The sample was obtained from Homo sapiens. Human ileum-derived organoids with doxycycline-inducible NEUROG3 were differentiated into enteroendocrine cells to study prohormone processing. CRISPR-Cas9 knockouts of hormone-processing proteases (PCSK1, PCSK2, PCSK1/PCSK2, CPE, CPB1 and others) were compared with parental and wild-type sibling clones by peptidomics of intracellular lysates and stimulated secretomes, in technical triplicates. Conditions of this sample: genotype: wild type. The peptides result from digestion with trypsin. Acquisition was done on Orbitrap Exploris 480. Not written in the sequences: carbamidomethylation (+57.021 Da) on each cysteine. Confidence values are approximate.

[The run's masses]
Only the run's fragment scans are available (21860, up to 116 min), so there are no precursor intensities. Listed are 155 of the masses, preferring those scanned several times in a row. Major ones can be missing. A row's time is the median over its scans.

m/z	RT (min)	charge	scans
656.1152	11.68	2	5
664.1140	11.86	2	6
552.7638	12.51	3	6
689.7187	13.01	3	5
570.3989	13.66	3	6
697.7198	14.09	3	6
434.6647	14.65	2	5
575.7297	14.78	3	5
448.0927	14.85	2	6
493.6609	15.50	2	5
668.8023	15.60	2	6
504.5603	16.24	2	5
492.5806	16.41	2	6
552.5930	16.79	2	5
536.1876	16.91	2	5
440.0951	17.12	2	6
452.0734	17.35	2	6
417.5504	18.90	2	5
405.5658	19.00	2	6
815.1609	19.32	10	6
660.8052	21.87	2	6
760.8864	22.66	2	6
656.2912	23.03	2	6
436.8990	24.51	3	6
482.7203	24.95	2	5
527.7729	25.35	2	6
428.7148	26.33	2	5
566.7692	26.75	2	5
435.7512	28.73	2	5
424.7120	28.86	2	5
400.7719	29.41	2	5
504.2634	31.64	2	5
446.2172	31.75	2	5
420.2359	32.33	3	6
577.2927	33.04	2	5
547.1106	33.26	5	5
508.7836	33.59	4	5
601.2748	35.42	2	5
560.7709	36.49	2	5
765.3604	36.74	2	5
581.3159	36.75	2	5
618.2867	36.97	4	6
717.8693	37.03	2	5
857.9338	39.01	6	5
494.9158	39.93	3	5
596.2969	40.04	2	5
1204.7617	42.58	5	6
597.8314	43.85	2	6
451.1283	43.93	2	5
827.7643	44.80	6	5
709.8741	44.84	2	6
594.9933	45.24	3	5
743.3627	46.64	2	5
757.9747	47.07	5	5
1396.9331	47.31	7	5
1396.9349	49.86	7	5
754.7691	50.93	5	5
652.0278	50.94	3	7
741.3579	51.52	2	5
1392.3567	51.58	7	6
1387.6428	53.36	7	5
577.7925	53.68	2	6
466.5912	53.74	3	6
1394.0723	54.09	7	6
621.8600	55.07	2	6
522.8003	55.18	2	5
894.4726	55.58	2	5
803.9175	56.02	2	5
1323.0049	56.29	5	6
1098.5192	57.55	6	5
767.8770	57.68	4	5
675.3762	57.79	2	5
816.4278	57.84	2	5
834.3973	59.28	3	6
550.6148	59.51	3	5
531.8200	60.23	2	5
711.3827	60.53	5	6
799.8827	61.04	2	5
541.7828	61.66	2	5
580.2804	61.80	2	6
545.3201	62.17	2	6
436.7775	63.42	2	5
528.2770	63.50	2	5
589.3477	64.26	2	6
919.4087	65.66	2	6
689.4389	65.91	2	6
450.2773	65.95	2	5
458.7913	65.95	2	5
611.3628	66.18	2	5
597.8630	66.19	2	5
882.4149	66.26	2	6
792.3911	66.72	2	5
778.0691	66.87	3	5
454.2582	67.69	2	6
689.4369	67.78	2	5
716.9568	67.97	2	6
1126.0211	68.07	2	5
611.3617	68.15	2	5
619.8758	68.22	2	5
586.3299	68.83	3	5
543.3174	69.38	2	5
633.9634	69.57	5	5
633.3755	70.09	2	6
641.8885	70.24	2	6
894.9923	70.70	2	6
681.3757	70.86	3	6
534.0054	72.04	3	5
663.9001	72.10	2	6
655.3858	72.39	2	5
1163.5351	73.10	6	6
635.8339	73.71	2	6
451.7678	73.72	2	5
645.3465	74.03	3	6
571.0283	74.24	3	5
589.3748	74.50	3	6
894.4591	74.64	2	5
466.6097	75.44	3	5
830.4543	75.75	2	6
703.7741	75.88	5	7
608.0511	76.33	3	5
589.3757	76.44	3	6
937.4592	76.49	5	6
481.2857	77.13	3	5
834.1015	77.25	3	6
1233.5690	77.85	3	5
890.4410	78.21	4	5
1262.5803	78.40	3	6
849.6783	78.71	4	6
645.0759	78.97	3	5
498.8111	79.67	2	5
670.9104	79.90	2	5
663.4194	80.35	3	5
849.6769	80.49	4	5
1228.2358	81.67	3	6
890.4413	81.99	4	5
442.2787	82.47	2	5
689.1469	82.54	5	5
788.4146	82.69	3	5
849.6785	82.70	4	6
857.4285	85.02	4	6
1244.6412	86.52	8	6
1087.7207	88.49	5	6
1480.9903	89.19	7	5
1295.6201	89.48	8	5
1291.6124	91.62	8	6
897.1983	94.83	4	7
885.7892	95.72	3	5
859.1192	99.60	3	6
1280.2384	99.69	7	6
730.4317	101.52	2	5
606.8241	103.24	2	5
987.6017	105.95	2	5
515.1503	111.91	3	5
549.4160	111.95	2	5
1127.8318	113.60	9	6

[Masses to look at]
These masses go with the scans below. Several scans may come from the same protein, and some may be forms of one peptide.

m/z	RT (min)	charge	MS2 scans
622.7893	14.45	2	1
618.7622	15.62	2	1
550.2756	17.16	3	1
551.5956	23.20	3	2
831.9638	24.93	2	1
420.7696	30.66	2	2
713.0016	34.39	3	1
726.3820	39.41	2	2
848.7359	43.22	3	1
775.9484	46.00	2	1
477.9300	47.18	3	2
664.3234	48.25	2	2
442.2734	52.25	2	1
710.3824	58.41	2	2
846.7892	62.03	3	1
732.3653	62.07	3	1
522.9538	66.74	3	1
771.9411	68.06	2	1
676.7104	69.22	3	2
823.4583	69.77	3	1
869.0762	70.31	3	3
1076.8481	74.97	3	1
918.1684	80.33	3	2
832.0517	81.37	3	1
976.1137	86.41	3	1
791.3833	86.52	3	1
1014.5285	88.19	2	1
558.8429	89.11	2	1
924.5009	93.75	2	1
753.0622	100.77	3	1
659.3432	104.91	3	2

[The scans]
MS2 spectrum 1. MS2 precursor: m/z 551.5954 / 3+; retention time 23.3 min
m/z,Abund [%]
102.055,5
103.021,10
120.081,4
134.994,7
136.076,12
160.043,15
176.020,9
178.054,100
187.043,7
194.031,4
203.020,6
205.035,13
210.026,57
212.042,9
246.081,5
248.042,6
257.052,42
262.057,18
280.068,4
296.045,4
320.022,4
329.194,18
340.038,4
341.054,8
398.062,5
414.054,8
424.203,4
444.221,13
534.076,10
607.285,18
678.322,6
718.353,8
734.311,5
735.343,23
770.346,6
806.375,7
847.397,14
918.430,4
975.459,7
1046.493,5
Ranking:
#1 IFRDGEEAGAYDGPR (prob. 99%)
Source protein: Protein disulfide-isomerase A3 (PDIA3, P30101)
Peak identities: Imm-E at 102.055; Imm-F at 120.081; Imm-Y at 136.076; y3 at 329.194; b7^2 at 424.203; y4 at 444.221; y5 at 607.285; y6 at 678.322; b6 at 718.353; y7 at 735.343; y14^2 at 770.346; y8 at 806.375; b7 at 847.397; b8 at 918.430; b9 at 975.459; b10 at 1046.493

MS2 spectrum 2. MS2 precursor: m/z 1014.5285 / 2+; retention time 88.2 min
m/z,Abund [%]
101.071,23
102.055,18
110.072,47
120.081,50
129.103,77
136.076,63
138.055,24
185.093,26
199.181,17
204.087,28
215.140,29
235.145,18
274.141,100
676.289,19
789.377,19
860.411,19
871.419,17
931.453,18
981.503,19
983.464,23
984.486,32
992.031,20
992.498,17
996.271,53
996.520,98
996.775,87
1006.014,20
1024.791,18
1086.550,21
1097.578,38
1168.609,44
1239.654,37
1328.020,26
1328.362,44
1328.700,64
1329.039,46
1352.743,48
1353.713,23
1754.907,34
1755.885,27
Ranking:
#1 MRYVASYLLAALGGNSSPSA (prob. 90%)
Source protein: Large ribosomal subunit protein P2 (RPLP2, P05387)
Peak identities: Imm-Y at 136.076; y3 at 274.141; y8 at 676.289; y9 at 789.377; y10 at 860.411; b7 at 871.419; y11 at 931.453; b8 at 984.486; parent-17^2 at 1006.014; b9 at 1097.578; b10 at 1168.609; b11 at 1239.654; b12 at 1352.743; b17 at 1754.907

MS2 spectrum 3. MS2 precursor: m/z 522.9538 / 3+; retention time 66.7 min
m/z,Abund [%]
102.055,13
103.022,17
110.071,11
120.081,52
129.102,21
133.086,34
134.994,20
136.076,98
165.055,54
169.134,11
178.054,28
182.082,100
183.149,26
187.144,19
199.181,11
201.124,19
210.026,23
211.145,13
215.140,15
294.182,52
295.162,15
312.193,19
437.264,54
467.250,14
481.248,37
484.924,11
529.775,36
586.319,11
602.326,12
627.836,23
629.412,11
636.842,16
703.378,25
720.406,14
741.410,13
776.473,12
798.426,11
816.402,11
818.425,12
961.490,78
Ranking:
#1 KHSQFIGYPITLY (prob. 50%)
#2 KHSQFLGYPITLY (prob. 50%)
Mass alone cannot separate the I and L versions.
Source protein: Heat shock protein HSP 90-beta (HSP90AB1, P08238) (or a close relative)
Peak identities, taking the likeliest candidate: Imm-H at 110.071; Imm-F at 120.081; Imm-Y at 136.076; y1 at 182.082; internal PI-28 at 183.149; internal IT-28 at 187.144; internal PI at 211.145; internal IT at 215.140; internal PIT-18 at 294.182; y2 at 295.162; internal PIT at 312.193; b4 at 481.248; b9^2 at 529.775; b10^2 at 586.319; b11-18^2 at 627.836; b11^2 at 636.842; b6 at 741.410; b7 at 798.426; b8 at 961.490

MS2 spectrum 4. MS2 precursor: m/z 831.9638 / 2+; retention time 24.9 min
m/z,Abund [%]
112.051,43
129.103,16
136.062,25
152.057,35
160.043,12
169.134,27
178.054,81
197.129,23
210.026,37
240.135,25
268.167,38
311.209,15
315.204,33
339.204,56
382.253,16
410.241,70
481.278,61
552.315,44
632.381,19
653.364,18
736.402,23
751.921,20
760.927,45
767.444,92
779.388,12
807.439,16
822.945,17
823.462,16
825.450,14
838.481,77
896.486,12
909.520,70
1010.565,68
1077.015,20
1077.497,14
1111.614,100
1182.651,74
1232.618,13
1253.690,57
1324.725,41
Ranking:
#1 AAPVAAATTAAPAAAAAPAK (prob. 99%)
Source protein: Large ribosomal subunit protein uL10 (RPLP0, P05388)
Peak identities: y1-18 at 129.103; internal PV-28 at 169.134; internal PV at 197.129; b3 at 240.135; internal APV at 268.167; a4 at 311.209; y3 at 315.204; b4 at 339.204; b5 at 410.241; b6 at 481.278; b7 at 552.315; b8 at 653.364; b9-18 at 736.402; y18-18^2 at 751.921; y18^2 at 760.927; y9 at 767.444; b10-18 at 807.439; b10 at 825.450; y10 at 838.481; b11 at 896.486; y11 at 909.520; y12 at 1010.565; y13 at 1111.614; y14 at 1182.651; y15 at 1253.690; y16 at 1324.725

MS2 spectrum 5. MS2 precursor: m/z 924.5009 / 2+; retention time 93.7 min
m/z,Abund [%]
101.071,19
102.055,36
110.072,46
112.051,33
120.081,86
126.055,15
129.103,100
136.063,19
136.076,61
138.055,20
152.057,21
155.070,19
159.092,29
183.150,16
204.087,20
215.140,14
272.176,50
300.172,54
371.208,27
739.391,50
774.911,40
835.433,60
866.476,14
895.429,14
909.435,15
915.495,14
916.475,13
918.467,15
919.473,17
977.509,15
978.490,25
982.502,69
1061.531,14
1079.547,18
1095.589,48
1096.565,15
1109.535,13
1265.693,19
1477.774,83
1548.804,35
Ranking:
#1 WLAPDGLIFPDRATLY (prob. 90%)
Source protein: Protein arginine N-methyltransferase 1 (PRMT1, Q99873)
Peak identities: Imm-F at 120.081; Imm-Y at 136.076; Imm-W at 159.092; internal TL at 215.140; a2 at 272.176; b2 at 300.172; b3 at 371.208; y13^2 at 739.391; y14^2 at 774.911; y7 at 835.433; b8 at 866.476; y8 at 982.502; y9 at 1095.589; y11 at 1265.693; y13 at 1477.774; y14 at 1548.804

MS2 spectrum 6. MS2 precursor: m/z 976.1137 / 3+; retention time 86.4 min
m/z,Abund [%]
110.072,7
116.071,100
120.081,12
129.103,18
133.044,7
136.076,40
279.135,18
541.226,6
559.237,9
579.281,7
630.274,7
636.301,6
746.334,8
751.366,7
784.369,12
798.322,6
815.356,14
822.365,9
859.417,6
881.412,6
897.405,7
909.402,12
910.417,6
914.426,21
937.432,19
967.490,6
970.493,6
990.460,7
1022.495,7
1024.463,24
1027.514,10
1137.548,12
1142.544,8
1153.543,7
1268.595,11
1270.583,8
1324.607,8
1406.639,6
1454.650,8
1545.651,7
Ranking:
#1 AEGSDVANAVLDGADCIMLSGETAKGDYP (prob. 99%)
Source protein: Pyruvate kinase PKM (PKM, P14618)
Peak identities: y1 at 116.071; Imm-C(cam) at 133.044; Imm-Y at 136.076; y2 at 279.135; b6-18 at 541.226; b6 at 559.237; y5 at 579.281; b7 at 630.274; y7 at 751.366; b9-17 at 798.322; b9 at 815.356; b10-17 at 897.405; b10 at 914.426; y9 at 937.432; y10 at 1024.463; b11 at 1027.514; y11 at 1137.548; b12 at 1142.544; y12 at 1268.595; b14 at 1270.583; b27^2 at 1324.607; b16 at 1545.651

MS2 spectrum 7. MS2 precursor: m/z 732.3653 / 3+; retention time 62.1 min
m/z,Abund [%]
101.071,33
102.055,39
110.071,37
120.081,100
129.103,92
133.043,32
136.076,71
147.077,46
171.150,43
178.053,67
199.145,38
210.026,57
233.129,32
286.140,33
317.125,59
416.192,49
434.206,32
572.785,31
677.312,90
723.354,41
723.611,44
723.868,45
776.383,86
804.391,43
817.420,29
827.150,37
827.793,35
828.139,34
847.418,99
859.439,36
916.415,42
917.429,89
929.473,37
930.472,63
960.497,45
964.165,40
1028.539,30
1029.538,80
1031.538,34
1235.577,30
Ranking:
#1 VVYGGGAAEISCALAVSQEADK (prob. 90%)
Source protein: T-complex protein 1 subunit epsilon (CCT5, P48643)
Peak identities: Imm-Q at 101.071; Imm-E at 102.055; y1-18 at 129.103; Imm-C(cam) at 133.043; Imm-Y at 136.076; a2 at 171.150; b2 at 199.145; y6 at 677.312; y7 at 776.383; b9 at 804.391; y8 at 847.418; y9 at 960.497; y10 at 1031.538; b13 at 1235.577

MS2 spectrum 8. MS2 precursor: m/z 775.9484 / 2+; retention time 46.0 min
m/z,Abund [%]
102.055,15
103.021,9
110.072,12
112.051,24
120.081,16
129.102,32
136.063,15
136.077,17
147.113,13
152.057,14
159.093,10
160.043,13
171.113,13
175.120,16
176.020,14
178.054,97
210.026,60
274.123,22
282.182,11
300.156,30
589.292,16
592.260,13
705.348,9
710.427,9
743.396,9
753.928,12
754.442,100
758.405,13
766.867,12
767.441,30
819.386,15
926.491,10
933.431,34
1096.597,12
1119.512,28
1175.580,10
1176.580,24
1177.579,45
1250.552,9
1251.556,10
Ranking: no confident match

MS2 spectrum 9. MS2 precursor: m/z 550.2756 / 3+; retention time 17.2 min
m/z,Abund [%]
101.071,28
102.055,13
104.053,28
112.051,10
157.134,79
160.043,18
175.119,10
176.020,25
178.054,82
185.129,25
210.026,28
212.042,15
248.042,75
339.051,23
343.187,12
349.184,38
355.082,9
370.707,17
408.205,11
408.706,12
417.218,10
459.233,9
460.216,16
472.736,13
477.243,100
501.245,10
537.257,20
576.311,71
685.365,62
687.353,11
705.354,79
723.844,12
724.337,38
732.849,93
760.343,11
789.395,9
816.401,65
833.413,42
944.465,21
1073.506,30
Ranking:
#1 ALSRQEMQEVQSSR (prob. 99%)
Source protein: Heterogeneous nuclear ribonucleoproteins A2/B1 (HNRNPA2B1, P22626)
Peak identities: Imm-Q at 101.071; Imm-E at 102.055; Imm-M at 104.053; a2 at 157.134; y1 at 175.119; b2 at 185.129; b6^2 at 343.187; y3 at 349.184; y7-18^2 at 408.205; b7^2 at 408.706; y4-18 at 459.233; y4-17 at 460.216; b8^2 at 472.736; y4 at 477.243; internal SRQE at 501.245; b9^2 at 537.257; y5 at 576.311; b6 at 685.365; y6 at 705.354; y12-18^2 at 723.844; y12-17^2 at 724.337; y12^2 at 732.849; y13^2 at 789.395; b7 at 816.401; y7 at 833.413; b8 at 944.465; b9 at 1073.506

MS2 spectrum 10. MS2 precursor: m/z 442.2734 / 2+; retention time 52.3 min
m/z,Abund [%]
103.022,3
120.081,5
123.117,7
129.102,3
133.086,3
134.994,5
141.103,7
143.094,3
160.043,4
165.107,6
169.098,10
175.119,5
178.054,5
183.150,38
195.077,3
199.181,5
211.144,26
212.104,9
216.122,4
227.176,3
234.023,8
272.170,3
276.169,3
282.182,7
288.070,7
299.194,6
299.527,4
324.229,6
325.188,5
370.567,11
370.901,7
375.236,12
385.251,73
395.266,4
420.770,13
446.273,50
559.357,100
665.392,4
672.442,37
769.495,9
Ranking:
#1 NPLLIWK (prob. 55%)
#2 something unlisted (prob. 45%)
Peak identities: y1-18 at 129.102; internal PL-28 at 183.150; b2-17 at 195.077; internal LL-28 at 199.181; internal PL at 211.144; b2 at 212.104; internal LL at 227.176; internal PLL at 324.229; b3 at 325.188; y6^2 at 385.251; y3 at 446.273; y4 at 559.357; y5 at 672.442; y6 at 769.495

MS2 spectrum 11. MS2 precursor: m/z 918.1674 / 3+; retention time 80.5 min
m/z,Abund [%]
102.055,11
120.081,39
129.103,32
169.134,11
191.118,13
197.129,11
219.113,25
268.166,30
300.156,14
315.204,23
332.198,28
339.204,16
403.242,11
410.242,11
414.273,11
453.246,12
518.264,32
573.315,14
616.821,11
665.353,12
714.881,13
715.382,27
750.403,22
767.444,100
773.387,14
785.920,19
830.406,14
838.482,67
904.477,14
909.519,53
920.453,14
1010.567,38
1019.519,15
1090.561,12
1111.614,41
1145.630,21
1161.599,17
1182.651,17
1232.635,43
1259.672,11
Compared with scan 4, this peptide measures about 1089.57 Da heavier. The peaks in common include scan 4's y3, y9, y10, y11, y12, y13 and y14.
Ranking:
#1 AFLADPSAFVAAAPVAAATTAAPAAAAAPAK (prob. 99%)
Source protein: Large ribosomal subunit protein uL10 (RPLP0, P05388)
Peak identities: Imm-F at 120.081; y1-18 at 129.103; internal PV-28 at 169.134; a2 at 191.118; internal PV at 197.129; b2 at 219.113; internal APV at 268.166; internal LAD at 300.156; y3 at 315.204; b3 at 332.198; internal AAPV at 339.204; internal PVAAA at 410.242; internal PAAAAA at 453.246; b5 at 518.264; y9 at 767.444; b8 at 773.387; y10 at 838.482; y11 at 909.519; b9 at 920.453; y12 at 1010.567; b10 at 1019.519; b11 at 1090.561; y13 at 1111.614; b12 at 1161.599; y14 at 1182.651; b13 at 1232.635

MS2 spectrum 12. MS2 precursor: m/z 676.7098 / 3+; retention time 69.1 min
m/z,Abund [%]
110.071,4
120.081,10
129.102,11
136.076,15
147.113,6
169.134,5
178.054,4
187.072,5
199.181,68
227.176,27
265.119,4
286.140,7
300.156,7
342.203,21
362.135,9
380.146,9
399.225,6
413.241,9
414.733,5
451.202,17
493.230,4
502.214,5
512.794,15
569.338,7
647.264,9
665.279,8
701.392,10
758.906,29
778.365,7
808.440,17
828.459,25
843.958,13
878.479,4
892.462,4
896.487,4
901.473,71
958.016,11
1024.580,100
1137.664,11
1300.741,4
Ranking:
#1 LLDAVDTYIPVPARDLEK (prob. 99%)
Source protein: Elongation factor Tu, mitochondrial (TUFM, P49411)
Peak identities: y1-18 at 129.102; Imm-Y at 136.076; y1 at 147.113; internal DA at 187.072; a2 at 199.181; b2 at 227.176; internal TY at 265.119; internal DAV at 286.140; internal LDA at 300.156; b3 at 342.203; internal DTY-18 at 362.135; internal DTY at 380.146; internal LDAV at 399.225; b4 at 413.241; y7^2 at 414.733; internal DTYI at 493.230; y9^2 at 512.794; y10^2 at 569.338; y12^2 at 701.392; y13^2 at 758.906; y14^2 at 808.440; y7 at 828.459; y15^2 at 843.958; y16-18^2 at 892.462; y16^2 at 901.473; y17^2 at 958.016; y9 at 1024.580; y10 at 1137.664

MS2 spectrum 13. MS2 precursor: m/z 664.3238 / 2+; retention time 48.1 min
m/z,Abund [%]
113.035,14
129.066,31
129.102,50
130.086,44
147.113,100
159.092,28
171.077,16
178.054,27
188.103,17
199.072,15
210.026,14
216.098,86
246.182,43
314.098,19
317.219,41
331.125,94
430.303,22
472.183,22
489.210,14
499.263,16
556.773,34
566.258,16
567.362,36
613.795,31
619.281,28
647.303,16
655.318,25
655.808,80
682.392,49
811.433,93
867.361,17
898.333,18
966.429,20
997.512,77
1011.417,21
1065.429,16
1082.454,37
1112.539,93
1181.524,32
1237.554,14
Ranking:
#1 TNDWEDHLAVK (prob. 99%)
Source protein: Heat shock protein HSP 90-beta (HSP90AB1, P08238) (or a close relative)
Peak identities: y1-18 at 129.102; y1-17 at 130.086; y1 at 147.113; Imm-W at 159.092; a2 at 188.103; b2-17 at 199.072; b2 at 216.098; y2 at 246.182; b3-17 at 314.098; y3 at 317.219; b3 at 331.125; y4 at 430.303; y8^2 at 499.263; y9^2 at 556.773; y5 at 567.362; y10^2 at 613.795; parent-18^2 at 655.318; parent-17^2 at 655.808; y6 at 682.392; y7 at 811.433; b7 at 898.333; y8 at 997.512; b8 at 1011.417; b9-17 at 1065.429; b9 at 1082.454; y9 at 1112.539; b10 at 1181.524

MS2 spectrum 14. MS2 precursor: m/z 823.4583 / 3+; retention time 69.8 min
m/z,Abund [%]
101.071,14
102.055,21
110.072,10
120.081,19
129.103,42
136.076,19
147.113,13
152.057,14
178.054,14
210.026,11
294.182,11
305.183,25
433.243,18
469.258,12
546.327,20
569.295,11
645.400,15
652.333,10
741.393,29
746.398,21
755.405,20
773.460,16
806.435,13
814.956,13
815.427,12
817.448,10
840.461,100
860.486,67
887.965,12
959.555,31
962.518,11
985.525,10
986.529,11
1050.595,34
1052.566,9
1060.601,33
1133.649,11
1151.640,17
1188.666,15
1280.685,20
Ranking:
#1 VALRGEDVPLTEQTVSQVLQSAK (prob. 99%)
Source protein: Coatomer subunit zeta-1 (COPZ1, P61923)
Peak identities: Imm-Q at 101.071; Imm-E at 102.055; y1-18 at 129.103; y1 at 147.113; y3 at 305.183; y4 at 433.243; b9^2 at 469.258; y5 at 546.327; internal PLTEQ at 569.295; y6 at 645.400; b7 at 741.393; b14-18^2 at 746.398; b14^2 at 755.405; y7 at 773.460; y15-17^2 at 806.435; y15^2 at 814.956; parent-18^3 at 817.448; b8 at 840.461; y8 at 860.486; y9 at 959.555; y18^2 at 986.529; b10 at 1050.595; y10 at 1060.601; b11-18 at 1133.649; b11 at 1151.640; y11 at 1188.666; b12 at 1280.685

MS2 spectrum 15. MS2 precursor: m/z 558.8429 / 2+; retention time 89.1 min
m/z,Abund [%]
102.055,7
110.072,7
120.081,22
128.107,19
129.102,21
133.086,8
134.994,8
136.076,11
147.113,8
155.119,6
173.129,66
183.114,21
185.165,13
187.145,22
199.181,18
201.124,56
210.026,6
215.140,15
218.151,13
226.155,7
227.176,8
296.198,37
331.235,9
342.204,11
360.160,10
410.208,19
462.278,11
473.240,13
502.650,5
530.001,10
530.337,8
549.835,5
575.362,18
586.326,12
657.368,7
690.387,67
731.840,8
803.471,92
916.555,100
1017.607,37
Ranking:
#1 VTLLDLMIAK (prob. 99%)
Source protein: Ataxin-10 (ATXN10, Q9UBB4)
Peak identities: y1-18 at 129.102; y1 at 147.113; a2 at 173.129; b2-18 at 183.114; internal TL-28 at 187.145; internal LL-28 at 199.181; b2 at 201.124; internal TL at 215.140; y2 at 218.151; internal LL at 227.176; b3-18 at 296.198; y3 at 331.235; internal LLD at 342.204; internal DLM at 360.160; y4 at 462.278; parent-18^2 at 549.835; y5 at 575.362; y6 at 690.387; y7 at 803.471; y8 at 916.555; y9 at 1017.607

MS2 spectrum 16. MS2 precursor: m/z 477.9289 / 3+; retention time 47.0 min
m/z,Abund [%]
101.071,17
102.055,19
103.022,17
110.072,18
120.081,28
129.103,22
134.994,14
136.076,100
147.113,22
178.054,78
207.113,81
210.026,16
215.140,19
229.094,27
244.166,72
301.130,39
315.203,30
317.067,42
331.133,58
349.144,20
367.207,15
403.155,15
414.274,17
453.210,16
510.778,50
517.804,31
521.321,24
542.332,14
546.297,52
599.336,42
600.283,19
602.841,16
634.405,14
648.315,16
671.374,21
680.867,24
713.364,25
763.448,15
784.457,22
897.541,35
Ranking:
#1 AYYHLLEQVAPK (prob. 99%)
Source protein: Plastin-2 (LCP1, P13796)
Peak identities: Imm-Q at 101.071; Imm-E at 102.055; Imm-H at 110.072; y1-18 at 129.103; Imm-Y at 136.076; y1 at 147.113; a2 at 207.113; y2 at 244.166; internal YH at 301.130; y3 at 315.203; y4 at 414.274; y9^2 at 517.804; y5 at 542.332; y10^2 at 599.336; b5 at 648.315; y6 at 671.374; y11^2 at 680.867; y7 at 784.457; y8 at 897.541

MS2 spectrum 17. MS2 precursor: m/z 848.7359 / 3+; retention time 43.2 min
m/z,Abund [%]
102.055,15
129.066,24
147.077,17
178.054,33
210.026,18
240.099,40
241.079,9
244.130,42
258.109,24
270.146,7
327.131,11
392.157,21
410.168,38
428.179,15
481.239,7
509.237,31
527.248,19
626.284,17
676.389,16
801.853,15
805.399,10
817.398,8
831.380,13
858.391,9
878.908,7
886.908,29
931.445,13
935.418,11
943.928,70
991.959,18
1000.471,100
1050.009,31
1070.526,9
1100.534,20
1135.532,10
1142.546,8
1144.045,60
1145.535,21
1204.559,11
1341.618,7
Ranking: unassigned

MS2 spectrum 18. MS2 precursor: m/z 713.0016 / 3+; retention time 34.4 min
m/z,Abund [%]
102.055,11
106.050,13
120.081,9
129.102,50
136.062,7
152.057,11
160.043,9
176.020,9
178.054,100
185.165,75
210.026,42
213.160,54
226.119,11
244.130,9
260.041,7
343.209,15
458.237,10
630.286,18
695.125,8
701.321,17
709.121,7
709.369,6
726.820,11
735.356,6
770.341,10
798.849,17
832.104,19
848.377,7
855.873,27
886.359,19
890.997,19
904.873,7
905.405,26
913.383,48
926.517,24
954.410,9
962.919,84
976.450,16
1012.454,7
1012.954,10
Ranking:
#1 LVVDNGSGMCKAGFAGDDAPR (prob. 99%)
Source protein: Actin, cytoplasmic 1 (ACTB, P60709)
Peak identities: Imm-F at 120.081; a2 at 185.165; b2 at 213.160; y3 at 343.209; y4 at 458.237; y6 at 630.286; y7 at 701.321; y14^2 at 726.820; y15^2 at 770.341; y16^2 at 798.849; y17^2 at 855.873; y18-17^2 at 904.873; y9 at 905.405; y18^2 at 913.383; y19-17^2 at 954.410; y19^2 at 962.919; y10 at 976.450; y20^2 at 1012.454; y20^2 13C at 1012.954

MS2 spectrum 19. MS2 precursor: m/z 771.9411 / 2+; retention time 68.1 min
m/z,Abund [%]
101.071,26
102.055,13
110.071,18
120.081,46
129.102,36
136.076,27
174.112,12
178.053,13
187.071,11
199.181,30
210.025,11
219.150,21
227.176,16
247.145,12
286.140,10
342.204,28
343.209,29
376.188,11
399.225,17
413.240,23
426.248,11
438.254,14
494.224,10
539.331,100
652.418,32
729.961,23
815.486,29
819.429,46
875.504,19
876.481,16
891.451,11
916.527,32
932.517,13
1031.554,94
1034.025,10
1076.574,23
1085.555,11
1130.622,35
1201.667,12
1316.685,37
Against scan 12, this peptide measures about 485.24 Da lighter. The peaks in common include that scan's b2, b3 and b4. Shifted by that mass: that scan's y9 to 539.331 (y5 here), y10 to 652.418 (y6 here).
Ranking:
#1 LLDAVDTYIPVPAR (prob. 99%)
Source protein: Elongation factor Tu, mitochondrial (TUFM, P49411)
Peak identities: Imm-Y at 136.076; internal DA at 187.071; a2 at 199.181; b2 at 227.176; internal DAV at 286.140; b3 at 342.204; y3 at 343.209; internal LDAV at 399.225; b4 at 413.240; y5 at 539.331; y6 at 652.418; y7 at 815.486; b8 at 891.451; y8 at 916.527; y9 at 1031.554; y10 at 1130.622; y11 at 1201.667; y12 at 1316.685

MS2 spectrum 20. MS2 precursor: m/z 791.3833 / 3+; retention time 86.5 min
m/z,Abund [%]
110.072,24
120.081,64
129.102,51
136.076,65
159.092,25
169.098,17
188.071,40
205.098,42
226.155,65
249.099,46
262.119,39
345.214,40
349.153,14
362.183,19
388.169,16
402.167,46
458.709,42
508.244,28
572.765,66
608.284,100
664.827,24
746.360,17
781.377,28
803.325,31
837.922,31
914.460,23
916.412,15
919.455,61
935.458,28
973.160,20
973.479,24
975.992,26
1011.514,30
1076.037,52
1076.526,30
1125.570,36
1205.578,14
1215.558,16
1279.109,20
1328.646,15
Ranking:
#1 APVPTGEVYFADSFDRGTLSGW (prob. 60%)
#2 something unlisted (prob. 40%)
Source protein: Calnexin (CANX, P27824), if the peptide is right
Peak identities: Imm-F at 120.081; Imm-Y at 136.076; Imm-W at 159.092; b2 at 169.098; y1 at 205.098; y2 at 262.119; y3 at 349.153; b9 at 914.460; y16-18^2 at 916.412

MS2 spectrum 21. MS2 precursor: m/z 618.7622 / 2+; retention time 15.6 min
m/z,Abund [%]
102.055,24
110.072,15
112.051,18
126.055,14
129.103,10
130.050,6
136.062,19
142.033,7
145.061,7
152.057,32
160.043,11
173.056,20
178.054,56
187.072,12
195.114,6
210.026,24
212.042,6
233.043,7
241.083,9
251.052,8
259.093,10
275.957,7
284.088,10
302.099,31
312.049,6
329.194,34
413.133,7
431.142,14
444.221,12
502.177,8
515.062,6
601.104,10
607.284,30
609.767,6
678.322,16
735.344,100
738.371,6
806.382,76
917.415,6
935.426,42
Relative to scan 1, the neutral mass is about 416.25 Da lighter. Recurring here: that scan's y3, y4, y5, y6, y7 and y8. Shifted by that mass: that scan's b6 to 302.099 (b3 here), b7 to 431.142 (b4 here), b8 to 502.177 (b5 here).
Ranking:
#1 DGEEAGAYDGPR (prob. 99%)
Source protein: Protein disulfide-isomerase A3 (PDIA3, P30101)
Peak identities: Imm-E at 102.055; a2 at 145.061; b2 at 173.056; internal GE at 187.072; internal EE-18 at 241.083; internal EE at 259.093; b3-18 at 284.088; b3 at 302.099; y3 at 329.194; b4-18 at 413.133; b4 at 431.142; y4 at 444.221; b5 at 502.177; y5 at 607.284; y6 at 678.322; y7 at 735.344; y8 at 806.382; y9-18 at 917.415; y9 at 935.426

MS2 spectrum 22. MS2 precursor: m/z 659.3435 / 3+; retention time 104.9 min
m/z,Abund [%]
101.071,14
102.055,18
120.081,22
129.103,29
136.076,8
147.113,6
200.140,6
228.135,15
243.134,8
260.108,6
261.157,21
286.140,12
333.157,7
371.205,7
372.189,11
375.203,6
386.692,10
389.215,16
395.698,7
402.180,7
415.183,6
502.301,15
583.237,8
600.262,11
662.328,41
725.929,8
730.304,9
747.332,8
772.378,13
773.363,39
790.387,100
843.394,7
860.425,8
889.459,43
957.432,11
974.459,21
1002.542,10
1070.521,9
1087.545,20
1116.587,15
Ranking:
#1 GDLENAFLNLVQCIQNK (prob. 99%)
Source protein: Annexin A2 (ANXA2, P07355)
Peak identities: Imm-Q at 101.071; Imm-E at 102.055; Imm-F at 120.081; y1-18 at 129.103; y1 at 147.113; internal LN-28 at 200.140; internal LN at 228.135; internal LE at 243.134; y2 at 261.157; b3 at 286.140; internal NAF at 333.157; y3-18 at 371.205; y3-17 at 372.189; internal FLN at 375.203; y3 at 389.215; y6^2 at 395.698; internal QCI at 402.180; b4 at 415.183; y4 at 502.301; b6-17 at 583.237; b6 at 600.262; y5 at 662.328; b7-17 at 730.304; b7 at 747.332; y6-17 at 773.363; y6 at 790.387; b8-17 at 843.394; y7 at 889.459; b9-17 at 957.432; b9 at 974.459; y8 at 1002.542; b10-17 at 1070.521; b10 at 1087.545; y9 at 1116.587

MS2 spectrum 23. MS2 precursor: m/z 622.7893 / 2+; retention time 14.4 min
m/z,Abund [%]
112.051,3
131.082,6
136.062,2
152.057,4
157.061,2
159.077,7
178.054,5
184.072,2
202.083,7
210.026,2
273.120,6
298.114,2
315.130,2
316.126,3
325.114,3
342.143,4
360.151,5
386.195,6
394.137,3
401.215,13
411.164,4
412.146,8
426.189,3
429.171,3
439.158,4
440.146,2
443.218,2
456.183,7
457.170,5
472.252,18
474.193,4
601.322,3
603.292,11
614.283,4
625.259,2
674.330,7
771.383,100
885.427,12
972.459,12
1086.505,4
Ranking:
#1 SANSNPAMAPRE (prob. 99%)
Source protein: Somatostatin (SST, P61278)
Peak identities: a2 at 131.082; b2 at 159.077; internal NS-18 at 184.072; internal NS at 202.083; b3 at 273.120; internal NSN-18 at 298.114; internal NSN at 316.126; b4-18 at 342.143; b4 at 360.151; y7^2 at 386.195; y3 at 401.215; y8^2 at 443.218; b5-18 at 456.183; b5-17 at 457.170; y4 at 472.252; b5 at 474.193; y5 at 603.292; b7-17 at 625.259; y6 at 674.330; y7 at 771.383; y8 at 885.427; y9 at 972.459; y10 at 1086.505

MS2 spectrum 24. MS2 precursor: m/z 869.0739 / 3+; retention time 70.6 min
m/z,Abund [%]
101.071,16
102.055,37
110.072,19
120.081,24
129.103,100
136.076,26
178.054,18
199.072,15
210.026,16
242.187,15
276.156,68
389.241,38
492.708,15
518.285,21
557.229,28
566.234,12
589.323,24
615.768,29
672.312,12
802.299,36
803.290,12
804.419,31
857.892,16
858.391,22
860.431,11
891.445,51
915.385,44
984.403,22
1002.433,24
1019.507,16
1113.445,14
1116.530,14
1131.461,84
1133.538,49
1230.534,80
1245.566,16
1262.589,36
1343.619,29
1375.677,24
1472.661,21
Ranking:
#1 HSGFEDELSEVLENQSSQAELKE (prob. 99%)
Source protein: Chromogranin-A (CHGA, P10645)
Peak identities: Imm-Q at 101.071; Imm-E at 102.055; Imm-H at 110.072; Imm-F at 120.081; internal LK at 242.187; y2 at 276.156; y3 at 389.241; b9-18^2 at 492.708; y4 at 518.285; b10-18^2 at 557.229; b10^2 at 566.234; y5 at 589.323; b11^2 at 615.768; b12^2 at 672.312; b7 at 802.299; y7 at 804.419; b15^2 at 857.892; b15^2 13C at 858.391; y8 at 891.445; b8 at 915.385; b9-18 at 984.403; b9 at 1002.433; y9 at 1019.507; b10-18 at 1113.445; y10-17 at 1116.530; b10 at 1131.461; y10 at 1133.538; b11 at 1230.534; y11-17 at 1245.566; y11 at 1262.589; b12 at 1343.619; y12 at 1375.677; b13 at 1472.661

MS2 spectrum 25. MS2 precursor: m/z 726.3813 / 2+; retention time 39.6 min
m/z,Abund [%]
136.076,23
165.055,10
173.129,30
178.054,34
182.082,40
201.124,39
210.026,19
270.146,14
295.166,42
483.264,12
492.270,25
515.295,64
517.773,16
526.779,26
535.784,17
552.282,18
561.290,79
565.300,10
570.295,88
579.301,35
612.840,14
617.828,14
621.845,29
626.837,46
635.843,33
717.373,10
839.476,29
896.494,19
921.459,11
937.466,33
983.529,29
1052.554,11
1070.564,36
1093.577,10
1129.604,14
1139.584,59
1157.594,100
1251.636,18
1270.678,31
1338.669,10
Ranking:
#1 LSSARPGGLGSSSLY (prob. 99%)
Source protein: Keratin, type II cytoskeletal 7 (KRT7, P08729) (or a close relative)
Peak identities: Imm-Y at 136.076; a2 at 173.129; y1 at 182.082; b2 at 201.124; b3-18 at 270.146; y2 at 295.166; b11-18^2 at 483.264; b11^2 at 492.270; b5 at 515.295; b12-18^2 at 526.779; b12^2 at 535.784; b13-18^2 at 570.295; b13^2 at 579.301; b14-18^2 at 626.837; b14^2 at 635.843; parent-18^2 at 717.373; b9 at 839.476; b10 at 896.494; y10 at 937.466; b11 at 983.529; b12-18 at 1052.554; b12 at 1070.564; a13 at 1129.604; b13-18 at 1139.584; b13 at 1157.594; y13 at 1251.636; b14 at 1270.678; y14 at 1338.669

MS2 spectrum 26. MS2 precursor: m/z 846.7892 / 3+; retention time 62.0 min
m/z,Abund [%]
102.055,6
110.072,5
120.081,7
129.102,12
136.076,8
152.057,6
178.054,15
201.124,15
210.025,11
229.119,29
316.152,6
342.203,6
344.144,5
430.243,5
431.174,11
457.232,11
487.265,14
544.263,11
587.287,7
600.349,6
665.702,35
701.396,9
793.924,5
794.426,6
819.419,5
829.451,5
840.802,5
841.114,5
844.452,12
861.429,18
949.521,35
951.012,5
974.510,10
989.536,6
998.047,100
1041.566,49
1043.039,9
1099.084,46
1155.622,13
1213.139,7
Ranking:
#1 LDIDSPPITARNTGIICTIGPASR (prob. 99%)
Source protein: Pyruvate kinase PKM (PKM, P14618)
Peak identities: a2 at 201.124; b2 at 229.119; internal IDS at 316.152; b3 at 342.203; internal DID at 344.144; y4 at 430.243; b4 at 457.232; y5 at 487.265; b5 at 544.263; y6 at 600.349; y7 at 701.396; y15^2 at 793.924; y15^2 13C at 794.426; parent-17^3 at 841.114; y16^2 at 844.452; y8 at 861.429; y18^2 at 949.521; y9 at 974.510; y19-17^2 at 989.536; y19^2 at 998.047; y20^2 at 1041.566; y21^2 at 1099.084; y22^2 at 1155.622; y23^2 at 1213.139

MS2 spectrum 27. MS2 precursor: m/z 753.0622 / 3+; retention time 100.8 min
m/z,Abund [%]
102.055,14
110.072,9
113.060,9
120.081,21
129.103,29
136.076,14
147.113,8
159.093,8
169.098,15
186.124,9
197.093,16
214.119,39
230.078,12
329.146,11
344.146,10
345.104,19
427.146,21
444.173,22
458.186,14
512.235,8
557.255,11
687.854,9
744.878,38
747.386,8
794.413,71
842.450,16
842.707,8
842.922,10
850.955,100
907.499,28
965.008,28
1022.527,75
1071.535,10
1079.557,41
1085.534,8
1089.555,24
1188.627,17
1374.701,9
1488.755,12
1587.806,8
Ranking:
#1 VNDDIIVNWVN[Deamidated]ETLREAKK (prob. 60%)
#2 VNDDIIVN[Deamidated]WVNETLREAKK (prob. 20%)
#3 something unlisted (prob. 20%)
Same sequence; the site is what is uncertain.
Source protein: Plastin-2 (LCP1, P13796), if the peptide is right
Peak identities, taking the likeliest candidate: Imm-E at 102.055; y1-18 at 129.103; y1 at 147.113; Imm-W at 159.093; a2 at 186.124; b2-17 at 197.093; b2 at 214.119; b3 at 329.146; internal NDD at 345.104; b4-17 at 427.146; b4 at 444.173; internal NDDI at 458.186; b5 at 557.255; y11^2 at 687.854; y12^2 at 744.878; parent-17^3 at 747.386; y13^2 at 794.413; y14-17^2 at 842.450; y14^2 at 850.955; y15^2 at 907.499; y16^2 at 965.008; y17^2 at 1022.527; y18^2 at 1079.557; y10 at 1188.627; y11 at 1374.701; y12 at 1488.755; y13 at 1587.806

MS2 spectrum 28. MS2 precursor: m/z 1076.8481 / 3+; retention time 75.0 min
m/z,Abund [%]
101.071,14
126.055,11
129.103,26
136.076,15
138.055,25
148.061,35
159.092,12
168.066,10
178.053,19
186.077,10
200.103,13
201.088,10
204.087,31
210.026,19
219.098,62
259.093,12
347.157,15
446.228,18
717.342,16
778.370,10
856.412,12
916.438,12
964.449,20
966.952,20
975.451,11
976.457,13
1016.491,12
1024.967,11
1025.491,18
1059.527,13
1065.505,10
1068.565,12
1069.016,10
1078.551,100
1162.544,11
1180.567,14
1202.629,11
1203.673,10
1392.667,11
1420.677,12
Ranking:
#1 EELDKYWSQQIEESTTVVTTQSAEVGAAE (prob. 90%)
Source protein: Keratin, type I cytoskeletal 18 (KRT18, P05783) (or a close relative)
Peak identities: Imm-Q at 101.071; Imm-Y at 136.076; y1 at 148.061; Imm-W at 159.092; internal GAA at 200.103; y2-18 at 201.088; y2 at 219.098; b2 at 259.093; y4 at 347.157; y5 at 446.228; b6 at 778.370; b7 at 964.449; b16-18^2 at 975.451; b17-18^2 at 1024.967; y12 at 1162.544; b11 at 1420.677

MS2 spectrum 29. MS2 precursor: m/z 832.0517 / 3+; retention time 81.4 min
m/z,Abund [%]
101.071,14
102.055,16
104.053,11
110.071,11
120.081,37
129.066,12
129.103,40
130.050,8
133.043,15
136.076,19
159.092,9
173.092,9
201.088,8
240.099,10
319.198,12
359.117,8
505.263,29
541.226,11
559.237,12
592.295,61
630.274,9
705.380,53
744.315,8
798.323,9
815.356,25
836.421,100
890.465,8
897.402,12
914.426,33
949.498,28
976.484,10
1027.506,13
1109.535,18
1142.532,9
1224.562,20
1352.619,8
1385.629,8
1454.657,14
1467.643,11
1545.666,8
Compared with scan 6, this peptide measures about 432.19 Da lighter. The peaks in common include that scan's b6, b7, b9, b10, b11, b12 and b16. Moved by the same mass: scan 6's y12 to 836.421 (y8 here).
Ranking:
#1 AEGSDVANAVLDGADCIMLSGETAK (prob. 99%)
Source protein: Pyruvate kinase PKM (PKM, P14618)
Peak identities: internal GA-28 at 101.071; Imm-E at 102.055; Imm-M at 104.053; internal GA at 129.066; y1-18 at 129.103; Imm-C(cam) at 133.043; a2 at 173.092; b2 at 201.088; b3-18 at 240.099; y3 at 319.198; y5 at 505.263; b6-18 at 541.226; b6 at 559.237; y6 at 592.295; b7 at 630.274; y7 at 705.380; b8 at 744.315; b9-17 at 798.323; b9 at 815.356; y8 at 836.421; b10-17 at 897.402; b10 at 914.426; y9 at 949.498; b11 at 1027.506; y10 at 1109.535; b12 at 1142.532; y11 at 1224.562; y13 at 1352.619; b15 at 1385.629; y14 at 1467.643; b16 at 1545.666

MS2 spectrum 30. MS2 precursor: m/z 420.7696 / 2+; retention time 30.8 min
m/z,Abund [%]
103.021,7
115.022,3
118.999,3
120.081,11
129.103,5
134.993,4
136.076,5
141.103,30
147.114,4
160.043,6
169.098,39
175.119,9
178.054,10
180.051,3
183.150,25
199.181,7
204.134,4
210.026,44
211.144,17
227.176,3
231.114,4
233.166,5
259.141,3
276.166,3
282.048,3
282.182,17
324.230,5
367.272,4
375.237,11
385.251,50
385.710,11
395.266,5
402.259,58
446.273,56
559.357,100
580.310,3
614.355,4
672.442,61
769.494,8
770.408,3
Ranking:
#1 APIIAVTR (prob. 99%)
Source protein: Pyruvate kinase PKM (PKM, P14618)
Peak identities: a2 at 141.103; b2 at 169.098; y1 at 175.119; internal PI-28 at 183.150; internal II-28 at 199.181; internal PI at 211.144; internal II at 227.176; y2-17 at 259.141; y2 at 276.166; b3 at 282.182; internal PII at 324.230; a4 at 367.272; y3 at 375.237; y7^2 at 385.251; b4 at 395.266; y4 at 446.273; y5 at 559.357; y6 at 672.442; y7 at 769.494

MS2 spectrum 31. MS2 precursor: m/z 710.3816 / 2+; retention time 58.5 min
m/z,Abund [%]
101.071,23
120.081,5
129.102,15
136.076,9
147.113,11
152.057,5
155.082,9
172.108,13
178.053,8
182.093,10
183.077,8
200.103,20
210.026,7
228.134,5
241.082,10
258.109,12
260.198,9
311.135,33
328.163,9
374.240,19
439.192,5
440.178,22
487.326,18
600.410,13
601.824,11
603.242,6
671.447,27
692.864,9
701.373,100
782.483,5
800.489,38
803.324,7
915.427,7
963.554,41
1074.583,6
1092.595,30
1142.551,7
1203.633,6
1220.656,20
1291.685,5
Ranking:
#1 QAQEYEALLNIK (prob. 99%)
Source protein: Keratin, type I cytoskeletal 18 (KRT18, P05783) (or a close relative)
Peak identities: a1 at 101.071; y1-18 at 129.102; Imm-Y at 136.076; y1 at 147.113; a2 at 172.108; b2-18 at 182.093; b2-17 at 183.077; b2 at 200.103; internal LN at 228.134; internal QE at 258.109; y2 at 260.198; b3-17 at 311.135; b3 at 328.163; y3 at 374.240; b4-18 at 439.192; b4-17 at 440.178; y4 at 487.326; y5 at 600.410; y10-18^2 at 601.824; b5-17 at 603.242; y6 at 671.447; parent-18^2 at 701.373; y7-18 at 782.483; y7 at 800.489; b7-17 at 803.324; b8-18 at 915.427; y8 at 963.554; y9-18 at 1074.583; y9 at 1092.595; b10-18 at 1142.551; y10-17 at 1203.633; y10 at 1220.656; y11 at 1291.685

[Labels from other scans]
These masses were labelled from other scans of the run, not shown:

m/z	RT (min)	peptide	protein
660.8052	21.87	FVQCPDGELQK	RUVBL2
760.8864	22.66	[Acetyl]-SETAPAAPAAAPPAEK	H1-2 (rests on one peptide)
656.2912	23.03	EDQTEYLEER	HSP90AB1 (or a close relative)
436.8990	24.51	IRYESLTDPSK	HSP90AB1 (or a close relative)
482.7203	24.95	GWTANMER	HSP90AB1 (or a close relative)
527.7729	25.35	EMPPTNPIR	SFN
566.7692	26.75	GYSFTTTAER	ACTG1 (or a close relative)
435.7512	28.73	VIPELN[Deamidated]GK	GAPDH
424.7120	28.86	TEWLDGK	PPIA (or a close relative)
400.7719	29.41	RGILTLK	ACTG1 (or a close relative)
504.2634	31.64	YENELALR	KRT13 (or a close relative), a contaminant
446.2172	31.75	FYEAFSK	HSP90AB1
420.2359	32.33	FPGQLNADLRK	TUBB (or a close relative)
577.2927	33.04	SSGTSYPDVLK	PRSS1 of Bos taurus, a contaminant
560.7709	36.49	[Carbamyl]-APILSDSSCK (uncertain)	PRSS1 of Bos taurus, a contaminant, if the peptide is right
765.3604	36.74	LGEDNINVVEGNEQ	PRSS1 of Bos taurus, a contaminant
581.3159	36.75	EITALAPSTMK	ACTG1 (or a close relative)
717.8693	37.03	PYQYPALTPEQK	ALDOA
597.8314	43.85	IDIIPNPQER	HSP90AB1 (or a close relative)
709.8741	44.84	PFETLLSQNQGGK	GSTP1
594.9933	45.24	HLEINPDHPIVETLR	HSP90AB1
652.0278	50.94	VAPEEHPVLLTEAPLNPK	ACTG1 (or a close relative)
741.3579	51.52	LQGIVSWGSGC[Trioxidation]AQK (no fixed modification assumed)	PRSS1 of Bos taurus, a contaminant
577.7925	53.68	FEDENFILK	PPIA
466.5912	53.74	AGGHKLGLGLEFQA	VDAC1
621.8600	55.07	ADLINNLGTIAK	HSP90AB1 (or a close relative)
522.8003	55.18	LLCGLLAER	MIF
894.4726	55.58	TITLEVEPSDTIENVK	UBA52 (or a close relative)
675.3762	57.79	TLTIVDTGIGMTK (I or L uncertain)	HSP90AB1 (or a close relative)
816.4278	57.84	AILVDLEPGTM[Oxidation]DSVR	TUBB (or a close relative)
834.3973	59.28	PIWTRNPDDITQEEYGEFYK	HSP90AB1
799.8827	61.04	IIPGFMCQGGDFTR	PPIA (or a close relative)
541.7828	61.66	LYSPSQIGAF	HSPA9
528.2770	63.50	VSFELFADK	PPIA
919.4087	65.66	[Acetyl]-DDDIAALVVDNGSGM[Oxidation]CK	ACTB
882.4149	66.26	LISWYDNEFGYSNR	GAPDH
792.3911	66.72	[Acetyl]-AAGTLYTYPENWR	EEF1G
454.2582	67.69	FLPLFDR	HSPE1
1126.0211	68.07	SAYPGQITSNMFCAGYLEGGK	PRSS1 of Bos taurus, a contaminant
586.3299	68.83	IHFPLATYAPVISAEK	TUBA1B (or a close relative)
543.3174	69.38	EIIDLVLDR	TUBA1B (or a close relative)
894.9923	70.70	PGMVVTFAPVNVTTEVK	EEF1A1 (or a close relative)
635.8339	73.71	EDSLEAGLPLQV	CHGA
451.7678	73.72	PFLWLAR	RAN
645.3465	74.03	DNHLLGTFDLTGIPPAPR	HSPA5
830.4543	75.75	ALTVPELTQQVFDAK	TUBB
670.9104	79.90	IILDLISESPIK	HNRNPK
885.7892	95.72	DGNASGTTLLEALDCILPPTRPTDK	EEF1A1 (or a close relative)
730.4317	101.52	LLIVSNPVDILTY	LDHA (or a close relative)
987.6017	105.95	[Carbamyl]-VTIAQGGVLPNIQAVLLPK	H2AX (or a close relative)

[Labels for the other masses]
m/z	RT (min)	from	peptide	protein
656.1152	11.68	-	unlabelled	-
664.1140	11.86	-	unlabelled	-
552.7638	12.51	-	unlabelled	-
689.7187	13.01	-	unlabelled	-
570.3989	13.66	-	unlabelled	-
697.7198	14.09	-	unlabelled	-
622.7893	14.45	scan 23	SANSNPAMAPRE	SST
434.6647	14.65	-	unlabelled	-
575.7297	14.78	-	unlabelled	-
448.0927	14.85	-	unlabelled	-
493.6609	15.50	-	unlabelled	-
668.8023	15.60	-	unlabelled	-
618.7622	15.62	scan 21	DGEEAGAYDGPR	PDIA3
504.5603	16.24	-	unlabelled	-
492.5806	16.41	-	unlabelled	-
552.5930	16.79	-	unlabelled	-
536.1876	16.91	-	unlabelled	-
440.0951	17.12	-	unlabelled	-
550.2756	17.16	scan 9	ALSRQEMQEVQSSR	HNRNPA2B1
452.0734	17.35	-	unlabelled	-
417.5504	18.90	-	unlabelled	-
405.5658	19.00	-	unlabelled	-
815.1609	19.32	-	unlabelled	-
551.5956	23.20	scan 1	IFRDGEEAGAYDGPR	PDIA3
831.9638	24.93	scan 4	AAPVAAATTAAPAAAAAPAK	RPLP0
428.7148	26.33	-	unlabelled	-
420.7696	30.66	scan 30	APIIAVTR	PKM
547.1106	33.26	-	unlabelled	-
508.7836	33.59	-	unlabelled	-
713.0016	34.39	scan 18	LVVDNGSGMCKAGFAGDDAPR	ACTB
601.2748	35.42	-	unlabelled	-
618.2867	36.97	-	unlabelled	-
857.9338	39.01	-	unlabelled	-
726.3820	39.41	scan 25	LSSARPGGLGSSSLY	KRT7 (or a close relative)
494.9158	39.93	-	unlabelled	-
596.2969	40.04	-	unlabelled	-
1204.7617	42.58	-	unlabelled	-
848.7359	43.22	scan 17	unlabelled	-
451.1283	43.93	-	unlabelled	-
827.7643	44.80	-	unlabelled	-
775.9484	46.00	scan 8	unlabelled	-
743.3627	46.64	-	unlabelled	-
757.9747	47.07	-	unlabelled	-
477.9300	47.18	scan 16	AYYHLLEQVAPK	LCP1
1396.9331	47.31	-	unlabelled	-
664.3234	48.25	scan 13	TNDWEDHLAVK	HSP90AB1 (or a close relative)
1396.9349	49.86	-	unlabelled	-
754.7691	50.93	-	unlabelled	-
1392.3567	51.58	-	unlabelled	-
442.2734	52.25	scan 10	NPLLIWK (uncertain)	-
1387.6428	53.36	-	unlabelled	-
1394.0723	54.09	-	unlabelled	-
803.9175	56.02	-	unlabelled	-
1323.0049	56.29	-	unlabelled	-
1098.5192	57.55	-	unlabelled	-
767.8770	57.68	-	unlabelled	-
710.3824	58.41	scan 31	QAQEYEALLNIK	KRT18 (or a close relative)
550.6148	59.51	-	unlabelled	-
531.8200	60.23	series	probably a PEG-type polymer or detergent, in a series 44.026 Da apart in neutral mass	-
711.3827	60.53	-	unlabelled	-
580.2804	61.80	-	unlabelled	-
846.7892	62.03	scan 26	LDIDSPPITARNTGIICTIGPASR	PKM
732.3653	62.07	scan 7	VVYGGGAAEISCALAVSQEADK	CCT5
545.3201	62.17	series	probably a PEG-type polymer or detergent, in a series 44.026 Da apart in neutral mass	-
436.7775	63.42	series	probably a PEG-type polymer or detergent, in a series 44.026 Da apart in neutral mass	-
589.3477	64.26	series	probably a PEG-type polymer or detergent, in a series 44.026 Da apart in neutral mass	-
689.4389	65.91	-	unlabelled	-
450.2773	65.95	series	probably a PEG-type polymer or detergent, in a series 44.026 Da apart in neutral mass	-
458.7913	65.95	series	probably a PEG-type polymer or detergent, in a series 44.026 Da apart in neutral mass	-
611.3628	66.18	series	probably a PEG-type polymer or detergent, in a series 44.026 Da apart in neutral mass	-
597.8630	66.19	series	probably a PEG-type polymer or detergent, in a series 44.026 Da apart in neutral mass	-
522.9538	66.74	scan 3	KHSQFIGYPITLY (I or L uncertain)	HSP90AB1 (or a close relative)
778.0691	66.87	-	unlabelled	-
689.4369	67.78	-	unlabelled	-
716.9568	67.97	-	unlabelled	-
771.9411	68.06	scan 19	LLDAVDTYIPVPAR	TUFM
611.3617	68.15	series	probably a PEG-type polymer or detergent, in a series 44.026 Da apart in neutral mass	-
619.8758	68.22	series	probably a PEG-type polymer or detergent, in a series 44.026 Da apart in neutral mass	-
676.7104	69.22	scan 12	LLDAVDTYIPVPARDLEK	TUFM
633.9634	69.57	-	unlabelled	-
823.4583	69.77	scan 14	VALRGEDVPLTEQTVSQVLQSAK	COPZ1
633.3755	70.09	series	probably a PEG-type polymer or detergent, in a series 44.026 Da apart in neutral mass	-
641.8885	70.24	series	probably a PEG-type polymer or detergent, in a series 44.026 Da apart in neutral mass	-
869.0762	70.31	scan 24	HSGFEDELSEVLENQSSQAELKE	CHGA
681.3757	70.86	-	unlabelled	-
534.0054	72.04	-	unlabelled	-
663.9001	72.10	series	probably a PEG-type polymer or detergent, in a series 44.026 Da apart in neutral mass	-
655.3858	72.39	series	probably a PEG-type polymer or detergent, in a series 44.026 Da apart in neutral mass	-
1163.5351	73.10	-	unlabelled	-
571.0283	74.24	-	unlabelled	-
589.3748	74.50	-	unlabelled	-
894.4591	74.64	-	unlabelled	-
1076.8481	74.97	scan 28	EELDKYWSQQIEESTTVVTTQSAEVGAAE	KRT18 (or a close relative)
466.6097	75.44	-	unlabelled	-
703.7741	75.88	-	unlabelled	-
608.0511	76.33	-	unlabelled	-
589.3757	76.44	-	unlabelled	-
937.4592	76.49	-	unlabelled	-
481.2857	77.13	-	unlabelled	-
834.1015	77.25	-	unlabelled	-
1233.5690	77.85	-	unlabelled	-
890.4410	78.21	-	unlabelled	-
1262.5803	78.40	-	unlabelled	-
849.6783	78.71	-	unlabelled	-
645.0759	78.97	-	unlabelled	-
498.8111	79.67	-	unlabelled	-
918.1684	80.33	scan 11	AFLADPSAFVAAAPVAAATTAAPAAAAAPAK	RPLP0
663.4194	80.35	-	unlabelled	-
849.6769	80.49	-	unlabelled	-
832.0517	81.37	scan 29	AEGSDVANAVLDGADCIMLSGETAK	PKM
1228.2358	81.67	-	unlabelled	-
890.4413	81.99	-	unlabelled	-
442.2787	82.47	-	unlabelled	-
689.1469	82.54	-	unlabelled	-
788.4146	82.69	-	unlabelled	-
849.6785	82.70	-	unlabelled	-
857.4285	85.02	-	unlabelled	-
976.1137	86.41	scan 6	AEGSDVANAVLDGADCIMLSGETAKGDYP	PKM
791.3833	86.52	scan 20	APVPTGEVYFADSFDRGTLSGW (uncertain)	CANX, if the peptide is right
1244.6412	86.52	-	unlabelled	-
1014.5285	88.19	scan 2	MRYVASYLLAALGGNSSPSA	RPLP2
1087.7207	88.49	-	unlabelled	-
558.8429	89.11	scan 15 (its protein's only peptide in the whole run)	VTLLDLMIAK	ATXN10 (rests on one peptide)
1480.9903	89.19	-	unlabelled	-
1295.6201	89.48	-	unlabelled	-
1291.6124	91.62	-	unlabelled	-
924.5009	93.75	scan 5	WLAPDGLIFPDRATLY	PRMT1
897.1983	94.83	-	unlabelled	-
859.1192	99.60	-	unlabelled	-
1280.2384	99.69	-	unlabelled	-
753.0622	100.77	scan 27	VNDDIIVNWVN[Deamidated]ETLREAKK (uncertain)	LCP1, if the peptide is right
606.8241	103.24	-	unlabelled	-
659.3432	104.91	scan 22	GDLENAFLNLVQCIQNK	ANXA2
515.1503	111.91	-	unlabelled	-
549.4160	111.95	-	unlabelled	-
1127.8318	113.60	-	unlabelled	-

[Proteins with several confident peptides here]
- Scans 1 and 21: 2 peptides of Protein disulfide-isomerase A3 (PDIA3, P30101). These scans cover residues 105-119 of its 505 residues.
- Scans 3 and 13: 2 peptides of Heat shock protein HSP 90-beta (HSP90AB1, P08238). These scans cover residues 204-216 and 309-319 of its 724 residues. Each could also come from a close relative.
- Scans 4 and 11: 2 peptides of Large ribosomal subunit protein uL10 (RPLP0, P05388). These scans cover residues 267-297 of its 317 residues.
- Scans 6, 26, 29 and 30: 4 peptides of Pyruvate kinase PKM (PKM, P14618). These scans cover residues 33-56, 343-371 and 448-455 of its 531 residues.
- Scans 12 and 19: 2 peptides of Elongation factor Tu, mitochondrial (TUFM, P49411). These scans cover residues 242-259 of its 455 residues.
- Scans 28 and 31: 2 peptides of Keratin, type I cytoskeletal 18 (KRT18, P05783). These scans cover residues 265-293 and 359-370 of its 430 residues.